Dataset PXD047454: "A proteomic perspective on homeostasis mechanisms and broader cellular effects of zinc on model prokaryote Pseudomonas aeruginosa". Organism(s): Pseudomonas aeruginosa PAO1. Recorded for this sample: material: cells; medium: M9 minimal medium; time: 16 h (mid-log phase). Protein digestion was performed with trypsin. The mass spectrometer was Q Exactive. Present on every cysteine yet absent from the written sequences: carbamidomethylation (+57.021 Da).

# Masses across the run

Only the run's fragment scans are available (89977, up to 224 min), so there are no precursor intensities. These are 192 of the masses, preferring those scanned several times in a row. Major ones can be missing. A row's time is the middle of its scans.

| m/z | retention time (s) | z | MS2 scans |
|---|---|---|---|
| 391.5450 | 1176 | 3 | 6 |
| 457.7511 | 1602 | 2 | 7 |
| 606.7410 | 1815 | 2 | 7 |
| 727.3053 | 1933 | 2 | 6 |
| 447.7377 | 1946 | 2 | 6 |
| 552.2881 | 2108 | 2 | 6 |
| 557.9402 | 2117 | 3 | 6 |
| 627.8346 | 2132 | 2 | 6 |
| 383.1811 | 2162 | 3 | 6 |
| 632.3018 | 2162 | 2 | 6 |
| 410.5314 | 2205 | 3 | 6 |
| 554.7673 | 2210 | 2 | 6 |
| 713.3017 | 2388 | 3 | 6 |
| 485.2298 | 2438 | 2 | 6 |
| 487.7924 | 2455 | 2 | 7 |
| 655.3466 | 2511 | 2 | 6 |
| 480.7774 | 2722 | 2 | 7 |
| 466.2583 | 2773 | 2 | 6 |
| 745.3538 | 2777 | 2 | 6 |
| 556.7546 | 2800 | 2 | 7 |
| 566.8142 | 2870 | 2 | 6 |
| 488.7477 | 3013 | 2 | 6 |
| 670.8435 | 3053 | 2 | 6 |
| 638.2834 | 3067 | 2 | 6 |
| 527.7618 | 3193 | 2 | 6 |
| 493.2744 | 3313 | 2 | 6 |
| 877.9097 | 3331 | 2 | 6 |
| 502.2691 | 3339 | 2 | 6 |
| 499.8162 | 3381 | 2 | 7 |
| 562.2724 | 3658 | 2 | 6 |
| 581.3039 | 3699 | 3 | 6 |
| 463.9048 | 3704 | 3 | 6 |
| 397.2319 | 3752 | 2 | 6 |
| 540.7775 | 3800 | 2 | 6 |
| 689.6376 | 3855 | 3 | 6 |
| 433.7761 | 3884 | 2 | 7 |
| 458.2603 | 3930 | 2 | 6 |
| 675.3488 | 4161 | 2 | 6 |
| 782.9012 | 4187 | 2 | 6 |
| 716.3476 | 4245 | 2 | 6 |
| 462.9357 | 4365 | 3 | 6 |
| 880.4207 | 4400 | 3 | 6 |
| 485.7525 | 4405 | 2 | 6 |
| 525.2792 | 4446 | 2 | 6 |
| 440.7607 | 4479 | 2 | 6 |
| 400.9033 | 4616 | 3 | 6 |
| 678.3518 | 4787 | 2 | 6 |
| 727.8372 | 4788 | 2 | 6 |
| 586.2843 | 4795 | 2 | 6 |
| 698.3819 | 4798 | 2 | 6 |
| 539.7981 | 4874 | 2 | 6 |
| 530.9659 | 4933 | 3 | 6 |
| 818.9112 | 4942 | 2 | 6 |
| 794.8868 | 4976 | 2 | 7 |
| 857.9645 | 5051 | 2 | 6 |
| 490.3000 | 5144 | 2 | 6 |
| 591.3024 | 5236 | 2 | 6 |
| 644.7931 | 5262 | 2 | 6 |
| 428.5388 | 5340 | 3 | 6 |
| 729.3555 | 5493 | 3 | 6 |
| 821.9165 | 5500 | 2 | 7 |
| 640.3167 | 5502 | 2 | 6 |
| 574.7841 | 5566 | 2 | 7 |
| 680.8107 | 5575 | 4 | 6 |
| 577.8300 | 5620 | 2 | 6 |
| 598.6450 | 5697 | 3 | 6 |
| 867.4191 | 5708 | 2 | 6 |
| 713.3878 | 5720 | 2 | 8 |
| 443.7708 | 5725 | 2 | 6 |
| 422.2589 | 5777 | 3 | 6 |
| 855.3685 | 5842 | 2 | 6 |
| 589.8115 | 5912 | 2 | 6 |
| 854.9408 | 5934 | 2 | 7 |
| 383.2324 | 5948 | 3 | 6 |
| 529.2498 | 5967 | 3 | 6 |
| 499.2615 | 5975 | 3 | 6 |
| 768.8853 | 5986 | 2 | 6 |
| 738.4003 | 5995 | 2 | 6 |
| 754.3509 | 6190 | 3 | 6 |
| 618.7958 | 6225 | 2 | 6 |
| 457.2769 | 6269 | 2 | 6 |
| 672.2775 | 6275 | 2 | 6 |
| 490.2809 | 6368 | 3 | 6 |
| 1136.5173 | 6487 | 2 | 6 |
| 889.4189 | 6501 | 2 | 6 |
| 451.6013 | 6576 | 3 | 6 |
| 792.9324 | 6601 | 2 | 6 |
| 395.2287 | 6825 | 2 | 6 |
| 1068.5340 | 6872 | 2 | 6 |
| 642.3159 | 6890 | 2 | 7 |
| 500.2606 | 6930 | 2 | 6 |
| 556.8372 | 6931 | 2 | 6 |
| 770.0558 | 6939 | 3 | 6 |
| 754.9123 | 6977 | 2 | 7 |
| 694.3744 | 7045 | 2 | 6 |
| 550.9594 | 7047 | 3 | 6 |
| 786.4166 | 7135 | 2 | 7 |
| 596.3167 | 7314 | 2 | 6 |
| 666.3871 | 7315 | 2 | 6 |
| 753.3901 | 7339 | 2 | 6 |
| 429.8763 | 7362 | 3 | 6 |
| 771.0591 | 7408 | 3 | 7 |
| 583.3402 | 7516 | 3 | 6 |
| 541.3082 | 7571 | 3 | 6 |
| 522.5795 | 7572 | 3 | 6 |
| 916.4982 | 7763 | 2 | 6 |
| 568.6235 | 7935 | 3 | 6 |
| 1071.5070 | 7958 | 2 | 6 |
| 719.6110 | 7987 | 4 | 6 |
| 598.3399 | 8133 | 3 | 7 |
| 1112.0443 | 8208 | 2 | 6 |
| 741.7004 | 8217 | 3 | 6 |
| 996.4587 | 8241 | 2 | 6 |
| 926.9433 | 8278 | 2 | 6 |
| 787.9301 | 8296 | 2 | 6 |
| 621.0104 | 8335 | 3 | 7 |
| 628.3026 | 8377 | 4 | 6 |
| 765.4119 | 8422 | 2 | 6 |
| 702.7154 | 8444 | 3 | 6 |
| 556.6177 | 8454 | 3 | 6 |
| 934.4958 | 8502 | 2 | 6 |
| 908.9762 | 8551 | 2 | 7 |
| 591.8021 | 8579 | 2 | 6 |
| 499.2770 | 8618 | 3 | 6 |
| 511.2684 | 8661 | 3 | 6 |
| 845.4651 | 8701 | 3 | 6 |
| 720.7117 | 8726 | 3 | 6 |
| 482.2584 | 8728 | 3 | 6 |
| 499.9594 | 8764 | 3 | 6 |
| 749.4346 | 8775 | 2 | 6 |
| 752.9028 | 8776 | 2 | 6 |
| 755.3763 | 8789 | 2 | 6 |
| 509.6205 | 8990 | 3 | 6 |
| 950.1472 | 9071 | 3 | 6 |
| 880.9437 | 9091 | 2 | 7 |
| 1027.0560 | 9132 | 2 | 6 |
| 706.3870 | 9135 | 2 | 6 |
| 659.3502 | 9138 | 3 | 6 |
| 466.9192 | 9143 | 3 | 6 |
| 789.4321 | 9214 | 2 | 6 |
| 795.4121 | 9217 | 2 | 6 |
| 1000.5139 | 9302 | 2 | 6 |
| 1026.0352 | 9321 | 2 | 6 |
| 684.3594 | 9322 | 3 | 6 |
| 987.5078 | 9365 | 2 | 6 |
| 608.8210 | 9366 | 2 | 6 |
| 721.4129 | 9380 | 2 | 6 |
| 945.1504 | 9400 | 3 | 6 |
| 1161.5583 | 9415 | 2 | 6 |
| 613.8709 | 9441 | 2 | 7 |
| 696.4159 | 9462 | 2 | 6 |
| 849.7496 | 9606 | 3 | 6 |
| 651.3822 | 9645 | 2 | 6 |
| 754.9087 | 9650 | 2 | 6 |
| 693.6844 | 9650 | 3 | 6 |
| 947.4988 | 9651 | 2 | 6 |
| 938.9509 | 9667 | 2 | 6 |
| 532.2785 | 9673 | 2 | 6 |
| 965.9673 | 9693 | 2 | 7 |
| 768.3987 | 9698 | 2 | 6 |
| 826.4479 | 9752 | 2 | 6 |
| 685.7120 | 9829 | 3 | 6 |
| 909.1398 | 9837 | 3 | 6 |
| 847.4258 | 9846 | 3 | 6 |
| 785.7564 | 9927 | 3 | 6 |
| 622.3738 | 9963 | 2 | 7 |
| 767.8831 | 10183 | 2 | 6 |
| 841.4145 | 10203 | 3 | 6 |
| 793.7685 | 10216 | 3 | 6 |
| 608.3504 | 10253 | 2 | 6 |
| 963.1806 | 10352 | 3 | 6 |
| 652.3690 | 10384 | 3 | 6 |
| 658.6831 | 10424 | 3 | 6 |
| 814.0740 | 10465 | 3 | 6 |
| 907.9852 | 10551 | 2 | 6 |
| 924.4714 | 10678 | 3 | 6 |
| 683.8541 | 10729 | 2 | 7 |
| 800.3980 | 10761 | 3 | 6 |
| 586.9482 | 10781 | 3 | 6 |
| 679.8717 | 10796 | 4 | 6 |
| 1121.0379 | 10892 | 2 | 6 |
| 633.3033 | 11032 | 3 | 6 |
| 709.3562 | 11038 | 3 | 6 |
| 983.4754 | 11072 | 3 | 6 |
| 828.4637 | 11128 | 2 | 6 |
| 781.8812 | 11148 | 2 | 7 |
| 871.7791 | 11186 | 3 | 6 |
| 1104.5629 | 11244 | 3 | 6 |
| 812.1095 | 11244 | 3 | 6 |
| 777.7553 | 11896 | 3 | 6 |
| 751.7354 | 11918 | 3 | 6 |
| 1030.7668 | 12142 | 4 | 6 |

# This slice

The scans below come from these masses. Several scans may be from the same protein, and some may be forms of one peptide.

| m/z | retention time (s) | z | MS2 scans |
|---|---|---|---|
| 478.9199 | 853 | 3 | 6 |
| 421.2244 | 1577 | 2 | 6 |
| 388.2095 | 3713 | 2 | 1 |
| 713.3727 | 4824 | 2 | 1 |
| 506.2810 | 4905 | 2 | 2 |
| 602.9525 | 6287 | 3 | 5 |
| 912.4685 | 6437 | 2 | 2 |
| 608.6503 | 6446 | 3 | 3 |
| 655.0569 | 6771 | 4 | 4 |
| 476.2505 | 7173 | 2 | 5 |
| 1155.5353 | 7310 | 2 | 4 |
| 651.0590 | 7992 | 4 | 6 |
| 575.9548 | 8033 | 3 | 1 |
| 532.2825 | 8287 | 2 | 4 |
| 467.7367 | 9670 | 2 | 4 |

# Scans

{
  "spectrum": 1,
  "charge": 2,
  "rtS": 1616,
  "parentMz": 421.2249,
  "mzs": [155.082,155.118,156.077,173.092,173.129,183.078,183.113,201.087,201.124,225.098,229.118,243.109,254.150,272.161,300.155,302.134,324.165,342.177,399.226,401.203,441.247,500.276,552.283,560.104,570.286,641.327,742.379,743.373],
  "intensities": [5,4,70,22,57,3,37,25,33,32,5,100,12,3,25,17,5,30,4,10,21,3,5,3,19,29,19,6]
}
Suggested sequence: VTAEVVSH
ID confidence: 0.99
Source protein: Large ribosomal subunit protein bL21 (rplU, Q9HVL6)
Marked peaks: 243.109 -> y2+, 156.077 -> y1+, 173.129 -> a2+, 183.113 -> b2-H2O+, 201.124 -> b2+, 225.098 -> y2-H2O+, 342.177 -> y3+, 641.327 -> y6+, 300.155 -> internal AEV, 201.087 -> internal AE, 173.092 -> internal TA, 441.247 -> y4+, 742.379 -> y7+, 570.286 -> y5+, 302.134 -> internal TAE, 254.150 -> b3-H2O+, 401.203 -> b4+, 324.165 -> y3-H2O+, 552.283 -> y5-H2O+, 155.082 -> internal TA-H2O, 229.118 -> internal EV, 399.226 -> internal AEVV, 500.276 -> b5+, 183.078 -> internal AE-H2O, 272.161 -> b3+

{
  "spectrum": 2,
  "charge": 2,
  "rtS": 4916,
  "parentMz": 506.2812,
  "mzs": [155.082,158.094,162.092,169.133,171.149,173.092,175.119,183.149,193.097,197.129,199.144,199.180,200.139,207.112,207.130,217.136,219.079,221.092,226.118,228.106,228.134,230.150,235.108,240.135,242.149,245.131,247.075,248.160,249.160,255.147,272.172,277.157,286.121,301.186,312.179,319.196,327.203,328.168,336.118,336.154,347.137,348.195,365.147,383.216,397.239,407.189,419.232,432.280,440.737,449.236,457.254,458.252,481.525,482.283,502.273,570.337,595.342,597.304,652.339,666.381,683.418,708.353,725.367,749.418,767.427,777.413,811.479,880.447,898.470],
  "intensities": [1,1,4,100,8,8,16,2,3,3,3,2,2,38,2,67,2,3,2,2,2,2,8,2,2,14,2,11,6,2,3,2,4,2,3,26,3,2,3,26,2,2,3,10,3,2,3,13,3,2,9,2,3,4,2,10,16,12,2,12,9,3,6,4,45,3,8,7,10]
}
Suggested sequence: LMTAYIATK
ID confidence: 0.99
Source protein: serine-type D-Ala-D-Ala carboxypeptidase (dacC, G3XD74)
Marked peaks: 217.136 -> a2+, 767.427 -> y7+, 319.196 -> y3+, 336.154 -> internal TAY, 595.342 -> y5+, 245.131 -> b2+, 432.280 -> y4+, 666.381 -> y6+, 248.160 -> y2+, 898.470 -> y8+, 749.418 -> y7-H2O+, 449.236 -> internal TAYI, 301.186 -> y3-H2O+, 328.168 -> b3-H2O+, 230.150 -> y2-H2O+
Probably co-isolated: SFYGDGYQDVAHR (3+), giving 175.119 -> y1+, 235.108 -> b2+, 312.179 -> y2+, 383.216 -> y3+, 482.283 -> y4+, 597.304 -> y5+, 725.367 -> y6+

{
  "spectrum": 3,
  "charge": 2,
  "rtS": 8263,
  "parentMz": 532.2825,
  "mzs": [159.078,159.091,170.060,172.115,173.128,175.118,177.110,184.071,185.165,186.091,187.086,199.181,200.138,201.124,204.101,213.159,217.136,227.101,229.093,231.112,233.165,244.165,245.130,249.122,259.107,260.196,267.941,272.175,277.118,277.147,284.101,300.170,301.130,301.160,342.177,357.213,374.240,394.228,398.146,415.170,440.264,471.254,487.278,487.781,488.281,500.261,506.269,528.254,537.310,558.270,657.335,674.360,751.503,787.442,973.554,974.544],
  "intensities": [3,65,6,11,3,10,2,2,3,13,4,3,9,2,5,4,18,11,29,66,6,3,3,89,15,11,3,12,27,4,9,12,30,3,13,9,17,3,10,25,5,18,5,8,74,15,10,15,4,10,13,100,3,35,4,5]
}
Suggested sequence: EFLWNNIK
ID confidence: 0.99
Source protein: serine-type D-Ala-D-Ala carboxypeptidase (dacC, G3XD74)
Marked peaks: 674.360 -> y5+, 249.122 -> a2+, 488.281 -> y4+, 159.091 -> Imm-W, 787.442 -> y6+, 301.130 -> internal WN, 229.093 -> internal NN, 277.118 -> b2+, 415.170 -> internal WNN, 471.254 -> y4-NH3+, 374.240 -> y3+, 528.254 -> internal LWNN, 259.107 -> b2-H2O+, 657.335 -> y5-NH3+, 342.177 -> internal NNI, 300.170 -> internal LW, 272.175 -> internal LW-CO, 260.196 -> y2+, 558.270 -> b4-H2O+, 357.213 -> y3-NH3+, 394.228 -> y6++

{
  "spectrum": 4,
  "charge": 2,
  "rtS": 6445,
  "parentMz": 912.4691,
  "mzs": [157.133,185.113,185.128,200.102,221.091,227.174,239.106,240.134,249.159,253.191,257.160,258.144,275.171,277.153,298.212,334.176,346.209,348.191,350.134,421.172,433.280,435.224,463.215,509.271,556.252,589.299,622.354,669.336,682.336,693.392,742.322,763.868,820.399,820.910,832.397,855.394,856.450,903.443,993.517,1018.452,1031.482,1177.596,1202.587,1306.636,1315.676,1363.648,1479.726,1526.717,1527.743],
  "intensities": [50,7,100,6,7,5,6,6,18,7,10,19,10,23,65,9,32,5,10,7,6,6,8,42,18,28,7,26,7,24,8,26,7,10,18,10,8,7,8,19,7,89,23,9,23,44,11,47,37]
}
Suggested sequence: AIIYGEPSHYAIYAQK
ID confidence: 0.99
Source protein: serine-type D-Ala-D-Ala carboxypeptidase (dacC, G3XD74)
Marked peaks: 185.128 -> b2+, 1177.596 -> y10+, 298.212 -> b3+, 157.133 -> a2+, 1526.717 -> y13+, 1363.648 -> y12+, 509.271 -> y4+, 346.209 -> y3+, 589.299 -> y10++, 763.868 -> y13++, 669.336 -> internal PSHYAI, 693.392 -> y6+, 277.153 -> internal IY, 1315.676 -> b12+, 1202.587 -> b11+, 258.144 -> y2-NH3+, 556.252 -> internal PSHYA, 249.159 -> internal IY-CO, 257.160 -> y2-H2O+, 275.171 -> y2+, 350.134 -> internal YGE, 334.176 -> internal IYG, 1306.636 -> y11+, 856.450 -> y7+, 993.517 -> y8+, 463.215 -> internal IYGE, 682.336 -> y12++, 820.399 -> y14++, 622.354 -> y5+, 221.091 -> internal YG, 200.102 -> internal AQ, 227.174 -> internal II, 348.191 -> internal YAI

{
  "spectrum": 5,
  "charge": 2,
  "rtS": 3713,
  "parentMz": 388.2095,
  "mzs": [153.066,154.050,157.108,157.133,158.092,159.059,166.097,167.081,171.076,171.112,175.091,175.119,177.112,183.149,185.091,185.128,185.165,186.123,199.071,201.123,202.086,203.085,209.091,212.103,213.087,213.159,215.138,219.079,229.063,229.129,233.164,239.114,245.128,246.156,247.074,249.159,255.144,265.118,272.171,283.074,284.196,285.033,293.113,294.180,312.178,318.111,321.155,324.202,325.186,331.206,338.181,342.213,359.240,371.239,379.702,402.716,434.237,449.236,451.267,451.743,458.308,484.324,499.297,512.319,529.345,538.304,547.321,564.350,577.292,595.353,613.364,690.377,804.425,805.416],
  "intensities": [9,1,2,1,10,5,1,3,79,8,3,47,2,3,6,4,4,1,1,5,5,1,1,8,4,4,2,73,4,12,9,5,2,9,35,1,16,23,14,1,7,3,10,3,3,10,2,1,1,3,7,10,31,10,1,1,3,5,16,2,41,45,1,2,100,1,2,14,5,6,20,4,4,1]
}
Suggested sequence: DMAVLAR
ID confidence: 0.99
Source protein: serine-type D-Ala-D-Ala carboxypeptidase (dacC, G3XD74)
Marked peaks: 529.345 -> y5+, 219.079 -> a2+, 175.119 -> y1+, 458.308 -> y4+, 247.074 -> b2+, 359.240 -> y3+, 229.129 -> y2-NH3+, 158.092 -> y1-NH3+, 318.111 -> b3+, 342.213 -> y3-NH3+, 246.156 -> y2+, 171.112 -> internal AV, 284.196 -> internal AVL, 185.128 -> internal LA, 185.165 -> internal VL-CO, 229.063 -> b2-H2O+, 213.159 -> internal VL, 175.091 -> internal MA-CO, 157.108 -> y1-H2O+, 512.319 -> y5-NH3+, 157.133 -> internal LA-CO, 203.085 -> internal MA

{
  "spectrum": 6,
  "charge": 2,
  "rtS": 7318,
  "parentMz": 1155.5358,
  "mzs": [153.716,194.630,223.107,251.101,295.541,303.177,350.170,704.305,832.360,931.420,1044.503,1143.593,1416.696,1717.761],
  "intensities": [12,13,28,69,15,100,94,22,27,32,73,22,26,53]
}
Suggested sequence: SYVLMDGESGQVLVENNGDQR
ID confidence: 0.90
Source protein: serine-type D-Ala-D-Ala carboxypeptidase (dacC, G3XD74)
Marked peaks: 303.177 -> y2+, 350.170 -> b3+, 1044.503 -> y9+, 251.101 -> b2+, 931.420 -> y8+, 223.107 -> a2+, 832.360 -> y7+

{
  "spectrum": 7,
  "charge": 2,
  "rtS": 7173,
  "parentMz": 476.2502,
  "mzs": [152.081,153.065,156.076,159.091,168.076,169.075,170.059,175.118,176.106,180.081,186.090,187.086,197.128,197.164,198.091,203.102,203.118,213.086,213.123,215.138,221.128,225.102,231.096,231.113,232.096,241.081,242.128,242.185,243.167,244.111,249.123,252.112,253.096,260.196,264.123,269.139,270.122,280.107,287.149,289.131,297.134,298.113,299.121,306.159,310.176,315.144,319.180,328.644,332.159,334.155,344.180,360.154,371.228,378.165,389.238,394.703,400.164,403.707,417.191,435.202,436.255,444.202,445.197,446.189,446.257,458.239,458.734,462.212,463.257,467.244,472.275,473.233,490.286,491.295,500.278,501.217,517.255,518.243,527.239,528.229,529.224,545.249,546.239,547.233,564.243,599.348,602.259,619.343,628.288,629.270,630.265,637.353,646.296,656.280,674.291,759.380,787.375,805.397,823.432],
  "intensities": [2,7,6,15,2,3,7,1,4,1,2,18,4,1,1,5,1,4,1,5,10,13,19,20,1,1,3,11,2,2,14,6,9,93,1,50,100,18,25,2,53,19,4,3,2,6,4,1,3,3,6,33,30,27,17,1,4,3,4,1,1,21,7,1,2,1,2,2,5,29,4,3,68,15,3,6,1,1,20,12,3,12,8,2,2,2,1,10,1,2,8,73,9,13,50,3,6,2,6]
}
Suggested sequence: QWFTEIK
ID confidence: 0.99
Source protein: Large ribosomal subunit protein bL21 (rplU, Q9HVL6)
Marked peaks: 260.196 -> y2+, 637.353 -> y5+, 490.286 -> y4+, 297.134 -> b2-H2O+, 674.291 -> b5-H2O+, 360.154 -> internal FTE-H2O, 371.228 -> y3-H2O+, 467.244 -> precursor-H2O++, 378.165 -> internal FTE, 287.149 -> a2+, 444.202 -> b3-H2O+, 231.113 -> internal FT-H2O, 231.096 -> internal TE, 389.238 -> y3+, 159.091 -> Imm-W, 249.123 -> internal FT, 545.249 -> b4-H2O+, 242.185 -> y2-H2O+, 619.343 -> y5-H2O+, 221.128 -> internal FT-CO, 787.375 -> b6-H2O+, 344.180 -> internal TEI, 823.432 -> y6+, 315.144 -> b2+, 203.102 -> internal TE-CO, 319.180 -> y5++, 417.191 -> internal WFT-H2O, 213.086 -> internal TE-H2O, 472.275 -> y4-H2O+, 403.707 -> y6-NH3++, 334.155 -> internal WF, 306.159 -> internal WF-CO, 462.212 -> b3+, 564.243 -> internal WFTE, 310.176 -> y5-H2O++, 243.167 -> y2-NH3+, 435.202 -> internal WFT

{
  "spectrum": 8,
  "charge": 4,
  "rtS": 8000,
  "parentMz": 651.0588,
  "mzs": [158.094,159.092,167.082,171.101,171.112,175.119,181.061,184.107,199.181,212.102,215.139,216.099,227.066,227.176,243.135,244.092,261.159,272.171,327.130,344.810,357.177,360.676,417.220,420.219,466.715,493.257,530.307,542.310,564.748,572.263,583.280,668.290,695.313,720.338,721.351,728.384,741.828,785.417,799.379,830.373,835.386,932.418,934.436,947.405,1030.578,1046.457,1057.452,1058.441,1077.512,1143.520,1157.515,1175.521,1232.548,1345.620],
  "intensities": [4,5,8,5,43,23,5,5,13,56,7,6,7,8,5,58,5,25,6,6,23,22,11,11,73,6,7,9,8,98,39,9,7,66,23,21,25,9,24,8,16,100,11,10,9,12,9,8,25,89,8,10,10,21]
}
Suggested sequence: LGLTNSHFMDATGLPNPDHYSSAR
ID confidence: 0.90
Source protein: serine-type D-Ala-D-Ala carboxypeptidase (dacC, G3XD74)
Marked peaks: 932.418 -> y8+, 572.263 -> y10++, 1143.520 -> y10+, 466.715 -> y8++, 720.338 -> y6+, 212.102 -> internal PN, 171.112 -> b2+, 583.280 -> y5+, 721.351 -> b14-NH3++, 175.119 -> y1+, 360.676 -> y6++, 1345.620 -> b13+, 1046.457 -> y9+, 420.219 -> y4+, 215.139 -> internal LT, 327.130 -> internal NPD, 216.099 -> internal TN, 184.107 -> internal PN-CO, 158.094 -> y1-NH3+

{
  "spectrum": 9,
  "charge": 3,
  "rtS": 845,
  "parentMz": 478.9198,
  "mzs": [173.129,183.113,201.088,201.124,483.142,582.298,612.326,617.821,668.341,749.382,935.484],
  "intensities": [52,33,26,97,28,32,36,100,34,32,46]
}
Compared with scan 1, the neutral mass is about 593.30 Da heavier. Shared peaks include scan 1's b2+. Moved by the same mass: that scan's y1+ to 749.382 (y6+ here), y3+ to 935.484 (y8+ here).
Suggested sequence: VTAEVVSHGRHDK
ID confidence: 0.99
Source protein: Large ribosomal subunit protein bL21 (rplU, Q9HVL6)
Marked peaks: 617.821 -> y11++, 201.124 -> b2+, 173.129 -> a2+, 935.484 -> y8+, 612.326 -> y5+, 668.341 -> y12++, 183.113 -> b2-H2O+, 582.298 -> y10++, 749.382 -> y6+, 201.088 -> internal AE

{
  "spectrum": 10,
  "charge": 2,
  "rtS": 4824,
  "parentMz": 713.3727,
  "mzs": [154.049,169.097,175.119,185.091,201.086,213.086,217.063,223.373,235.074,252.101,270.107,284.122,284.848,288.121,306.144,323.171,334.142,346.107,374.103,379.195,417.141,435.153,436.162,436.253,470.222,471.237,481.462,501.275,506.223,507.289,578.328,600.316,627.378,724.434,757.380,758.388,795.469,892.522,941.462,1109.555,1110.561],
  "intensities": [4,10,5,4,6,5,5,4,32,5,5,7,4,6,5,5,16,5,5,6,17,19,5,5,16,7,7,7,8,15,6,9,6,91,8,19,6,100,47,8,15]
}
Suggested sequence: AESM(ox)VPAPPQLAAK
ID confidence: 0.99
Source protein: serine-type D-Ala-D-Ala carboxypeptidase (dacC, G3XD74)
Marked peaks: 892.522 -> y9+, 724.434 -> y7+, 235.074 -> internal SM(ox), 435.153 -> b4+, 417.141 -> b4-H2O+, 334.142 -> internal SM(ox)V, 470.222 -> b5-CH4SO+, 507.289 -> internal PPQLA, 169.097 -> internal PA, 795.469 -> y8+, 201.086 -> b2+, 288.121 -> b3+, 578.328 -> internal PPQLAA, 627.378 -> y6+, 217.063 -> internal SM(ox)-H2O, 323.171 -> internal PPQ, 270.107 -> b3-H2O+, 436.253 -> internal PPQL

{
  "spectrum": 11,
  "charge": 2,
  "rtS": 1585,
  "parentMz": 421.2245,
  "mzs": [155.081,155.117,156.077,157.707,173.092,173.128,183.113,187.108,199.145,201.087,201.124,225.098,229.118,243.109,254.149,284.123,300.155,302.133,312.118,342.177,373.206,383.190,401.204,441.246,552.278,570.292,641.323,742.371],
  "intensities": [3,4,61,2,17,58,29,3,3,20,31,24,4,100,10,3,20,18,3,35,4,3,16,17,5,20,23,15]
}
Same precursor as scan 1. The peaks in common include scan 1's b4+, y1+, y2+, y3+, y4+, y5+, y6+ and y7+.
Suggested sequence: VTAEVVSH
ID confidence: 0.99
Source protein: Large ribosomal subunit protein bL21 (rplU, Q9HVL6)
Marked peaks: 243.109 -> y2+, 156.077 -> y1+, 173.128 -> a2+, 342.177 -> y3+, 201.124 -> b2+, 183.113 -> b2-H2O+, 225.098 -> y2-H2O+, 641.323 -> y6+, 570.292 -> y5+, 300.155 -> internal AEV, 201.087 -> internal AE, 302.133 -> internal TAE, 173.092 -> internal TA, 441.246 -> y4+, 401.204 -> b4+, 742.371 -> y7+, 254.149 -> b3-H2O+, 552.278 -> y5-H2O+, 229.118 -> internal EV, 373.206 -> a4+, 383.190 -> b4-H2O+, 284.123 -> internal TAE-H2O, 155.081 -> internal TA-H2O, 199.145 -> internal VV, 187.108 -> internal VS

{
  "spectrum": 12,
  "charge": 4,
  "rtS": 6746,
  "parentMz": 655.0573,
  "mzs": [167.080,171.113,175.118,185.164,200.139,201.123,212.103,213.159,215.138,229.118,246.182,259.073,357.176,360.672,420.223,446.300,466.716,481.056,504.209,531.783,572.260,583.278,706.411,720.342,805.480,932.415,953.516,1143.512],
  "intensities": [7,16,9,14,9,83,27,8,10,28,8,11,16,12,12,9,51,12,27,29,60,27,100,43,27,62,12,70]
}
Compared with scan 8, the neutral mass is about 15.99 Da heavier. The peaks in common include that scan's y4+, y5+, y6+, y6++, y8+, y8++, y10+ and y10++.
Suggested sequence: LGLTNSHFM(ox)DATGLPNPDHYSSAR
ID confidence: 0.90
Source protein: serine-type D-Ala-D-Ala carboxypeptidase (dacC, G3XD74)
Marked peaks: 1143.512 -> y10+, 932.415 -> y8+, 572.260 -> y10++, 466.716 -> y8++, 720.342 -> y6+, 212.103 -> internal PN, 583.278 -> y5+, 171.113 -> b2+, 360.672 -> y6++, 420.223 -> y4+, 215.138 -> internal LT, 175.118 -> y1+
Probably co-isolated: DIQM(ox)VPYSIVK (2+), giving 229.118 -> b2+, 246.182 -> y2+, 357.176 -> b3+, 504.209 -> b4+, 706.411 -> y6+, 805.480 -> y7+

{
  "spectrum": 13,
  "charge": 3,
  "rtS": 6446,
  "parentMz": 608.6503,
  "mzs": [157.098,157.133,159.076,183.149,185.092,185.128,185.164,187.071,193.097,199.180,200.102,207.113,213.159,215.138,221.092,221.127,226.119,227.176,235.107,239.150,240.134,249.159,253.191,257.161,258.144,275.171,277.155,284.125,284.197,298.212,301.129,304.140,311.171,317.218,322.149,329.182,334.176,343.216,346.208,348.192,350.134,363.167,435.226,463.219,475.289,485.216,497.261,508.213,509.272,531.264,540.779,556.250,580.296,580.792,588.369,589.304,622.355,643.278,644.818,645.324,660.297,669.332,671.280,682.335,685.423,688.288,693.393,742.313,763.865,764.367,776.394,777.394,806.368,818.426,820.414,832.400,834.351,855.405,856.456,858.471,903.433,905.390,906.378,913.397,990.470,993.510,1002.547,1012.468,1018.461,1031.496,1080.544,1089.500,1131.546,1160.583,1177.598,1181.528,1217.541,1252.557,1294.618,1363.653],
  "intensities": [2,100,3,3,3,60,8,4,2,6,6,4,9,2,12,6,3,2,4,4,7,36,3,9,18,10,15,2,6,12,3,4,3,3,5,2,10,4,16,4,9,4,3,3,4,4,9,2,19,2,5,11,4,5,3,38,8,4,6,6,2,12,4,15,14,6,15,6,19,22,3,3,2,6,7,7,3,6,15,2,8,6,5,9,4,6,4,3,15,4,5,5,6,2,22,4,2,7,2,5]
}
Same neutral mass as scan 4, at another charge and at about the same time. The peaks in common include that scan's y7+, y8+, y10+, y10++, y12+, y12++, y13++ and y14++.
Suggested sequence: AIIYGEPSHYAIYAQK
ID confidence: 0.99
Source protein: serine-type D-Ala-D-Ala carboxypeptidase (dacC, G3XD74)
Marked peaks: 157.133 -> a2+, 185.128 -> b2+, 589.304 -> y10++, 249.159 -> internal IY-CO, 1177.598 -> y10+, 764.367 -> y13++ M+1, 763.865 -> y13++, 509.272 -> y4+, 258.144 -> y2-NH3+, 346.208 -> y3+, 856.456 -> y7+, 682.335 -> y12++, 693.393 -> y6+, 277.155 -> internal IY, 221.092 -> internal YG, 298.212 -> b3+, 669.332 -> internal PSHYAI, 556.250 -> internal PSHYA, 275.171 -> y2+, 334.176 -> internal IYG, 497.261 -> y8++, 350.134 -> internal YGE, 257.161 -> y2-H2O+, 622.355 -> y5+, 820.414 -> y14++, 993.510 -> y8+, 1131.546 -> b10+, 645.324 -> y11-H2O++ M+1, 200.102 -> internal AQ, 199.180 -> internal II-CO, 644.818 -> y11-H2O++, 540.779 -> y9++, 322.149 -> internal PSH, 1080.544 -> y9+, 580.792 -> y10-NH3++, 1363.653 -> y12+, 187.071 -> internal GE, 348.192 -> internal YAI, 580.296 -> y10-H2O++, 485.216 -> internal PSHY, 235.107 -> internal YA, 304.140 -> internal PSH-H2O, 363.167 -> internal YAQ, 207.113 -> internal YA-CO, 301.129 -> internal HY, 463.219 -> internal IYGE, 185.092 -> internal PS, 159.076 -> internal GE-CO, 157.098 -> internal PS-CO, 1160.583 -> y10-NH3+, 227.176 -> internal II, 193.097 -> internal YG-CO, 329.182 -> y3-NH3+, 284.125 -> internal GEP
Probably co-isolated: TFCAHAPGAVEPLGSALK (3+), giving 475.289 -> y5+, 588.369 -> y6+, 685.423 -> y7+, 688.288 -> b6+, 913.397 -> b9+, 1012.468 -> b10+

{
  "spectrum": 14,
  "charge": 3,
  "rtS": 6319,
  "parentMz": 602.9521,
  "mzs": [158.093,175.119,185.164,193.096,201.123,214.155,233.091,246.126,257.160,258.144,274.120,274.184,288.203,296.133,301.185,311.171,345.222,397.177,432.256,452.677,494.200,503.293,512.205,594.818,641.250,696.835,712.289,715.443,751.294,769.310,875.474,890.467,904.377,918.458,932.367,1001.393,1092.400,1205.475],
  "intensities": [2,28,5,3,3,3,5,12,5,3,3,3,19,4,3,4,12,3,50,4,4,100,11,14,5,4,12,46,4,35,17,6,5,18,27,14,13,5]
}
Suggested sequence: TGHTDEAGYCLVASAVR
ID confidence: 0.99
Source protein: serine-type D-Ala-D-Ala carboxypeptidase (dacC, G3XD74)
Marked peaks: 503.293 -> y5+, 432.256 -> y4+, 715.443 -> y7+, 769.310 -> b8+, 175.119 -> y1+, 932.367 -> b9+, 875.474 -> y8+, 1092.400 -> b10+, 345.222 -> y3+, 712.289 -> b7+, 246.126 -> internal CL-CO, 512.205 -> b5+, 641.250 -> b6+, 904.377 -> a9+, 1205.475 -> b11+, 257.160 -> y2-NH3+, 751.294 -> b8-H2O+, 296.133 -> b3+, 494.200 -> b5-H2O+, 696.835 -> y13-H2O++, 397.177 -> b4+, 258.144 -> internal VAS, 274.120 -> internal CL, 274.184 -> y2+, 158.093 -> y1-NH3+

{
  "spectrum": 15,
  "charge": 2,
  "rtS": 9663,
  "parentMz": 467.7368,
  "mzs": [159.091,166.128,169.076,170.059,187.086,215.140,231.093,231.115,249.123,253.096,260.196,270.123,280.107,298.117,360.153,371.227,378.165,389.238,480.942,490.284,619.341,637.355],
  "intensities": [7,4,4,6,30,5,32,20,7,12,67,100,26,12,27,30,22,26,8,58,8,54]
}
Relative to scan 7, this peptide measures about 17.03 Da lighter. Shared peaks include scan 7's y2+, y3+, y4+ and y5+. Shifted by that mass: scan 7's b2+ to 298.117.
Suggested sequence: (pyro)-QWFTEIK
ID confidence: 0.99
Source protein: Large ribosomal subunit protein bL21 (rplU, Q9HVL6)
Marked peaks: 270.123 -> a2+, 260.196 -> y2+, 490.284 -> y4+, 637.355 -> y5+, 371.227 -> y3-H2O+, 360.153 -> internal FTE-H2O, 389.238 -> y3+, 280.107 -> b2-H2O+, 378.165 -> internal FTE, 298.117 -> b2+, 619.341 -> y5-H2O+, 249.123 -> internal FT, 159.091 -> Imm-W

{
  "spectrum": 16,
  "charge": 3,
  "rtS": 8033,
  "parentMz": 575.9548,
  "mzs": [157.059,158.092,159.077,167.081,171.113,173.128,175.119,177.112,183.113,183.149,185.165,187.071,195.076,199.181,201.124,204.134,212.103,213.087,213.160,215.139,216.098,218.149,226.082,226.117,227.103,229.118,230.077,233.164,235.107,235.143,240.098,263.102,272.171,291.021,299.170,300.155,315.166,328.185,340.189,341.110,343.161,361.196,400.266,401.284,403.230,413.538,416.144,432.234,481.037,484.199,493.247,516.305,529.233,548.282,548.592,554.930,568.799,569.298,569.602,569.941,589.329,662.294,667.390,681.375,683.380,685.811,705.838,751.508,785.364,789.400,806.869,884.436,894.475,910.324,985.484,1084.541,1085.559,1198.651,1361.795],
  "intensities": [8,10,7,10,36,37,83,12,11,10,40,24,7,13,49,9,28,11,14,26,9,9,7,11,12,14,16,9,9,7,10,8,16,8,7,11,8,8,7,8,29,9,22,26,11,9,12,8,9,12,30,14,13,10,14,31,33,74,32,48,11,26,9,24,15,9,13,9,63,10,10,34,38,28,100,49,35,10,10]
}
Suggested sequence: IGENDLVTVSEHAWR
ID confidence: 0.99
Source protein: serine-type D-Ala-D-Ala carboxypeptidase (dacC, G3XD74)
Marked peaks: 985.484 -> y8+, 175.119 -> y1+, 569.298 -> y4+, 785.364 -> y6+, 1084.541 -> y9+, 171.113 -> b2+, 884.436 -> y7+, 493.247 -> y8++, 343.161 -> internal NDL, 529.233 -> b5+, 416.144 -> internal GEND, 300.155 -> b3+, 158.092 -> y1-NH3+, 361.196 -> y2+, 432.234 -> y3+, 328.185 -> internal DLV

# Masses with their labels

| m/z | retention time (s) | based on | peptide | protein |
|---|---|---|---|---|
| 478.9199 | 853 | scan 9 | VTAEVVSHGRHDK | rplU |
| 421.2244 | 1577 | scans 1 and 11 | VTAEVVSH | rplU |
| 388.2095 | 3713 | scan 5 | DMAVLAR | dacC |
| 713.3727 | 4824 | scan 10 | AESM(ox)VPAPPQLAAK | dacC |
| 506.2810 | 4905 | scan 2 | LMTAYIATK | dacC |
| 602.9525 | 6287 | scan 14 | TGHTDEAGYCLVASAVR | dacC |
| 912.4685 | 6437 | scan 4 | AIIYGEPSHYAIYAQK | dacC |
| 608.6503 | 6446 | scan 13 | AIIYGEPSHYAIYAQK | dacC |
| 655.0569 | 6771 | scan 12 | LGLTNSHFM(ox)DATGLPNPDHYSSAR | dacC |
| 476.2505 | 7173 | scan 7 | QWFTEIK | rplU |
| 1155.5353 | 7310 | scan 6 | SYVLMDGESGQVLVENNGDQR | dacC |
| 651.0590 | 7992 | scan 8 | LGLTNSHFMDATGLPNPDHYSSAR | dacC |
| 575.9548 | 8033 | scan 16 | IGENDLVTVSEHAWR | dacC |
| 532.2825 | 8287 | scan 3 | EFLWNNIK | dacC |
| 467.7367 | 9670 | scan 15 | (pyro)-QWFTEIK | rplU |

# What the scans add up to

- Scans 1, 7, 9, 11 and 15: 3 peptides of Large ribosomal subunit protein bL21 (rplU, Q9HVL6). These scans cover residues 59-71 and 91-97 of its 103 residues.
- Scans 2, 3, 4, 5, 6, 8, 10, 12, 13, 14 and 16: 9 peptides of serine-type D-Ala-D-Ala carboxypeptidase (dacC, G3XD74). These scans cover residues 25-59, 68-76, 83-97, 154-208 and 227-243 of its 386 residues.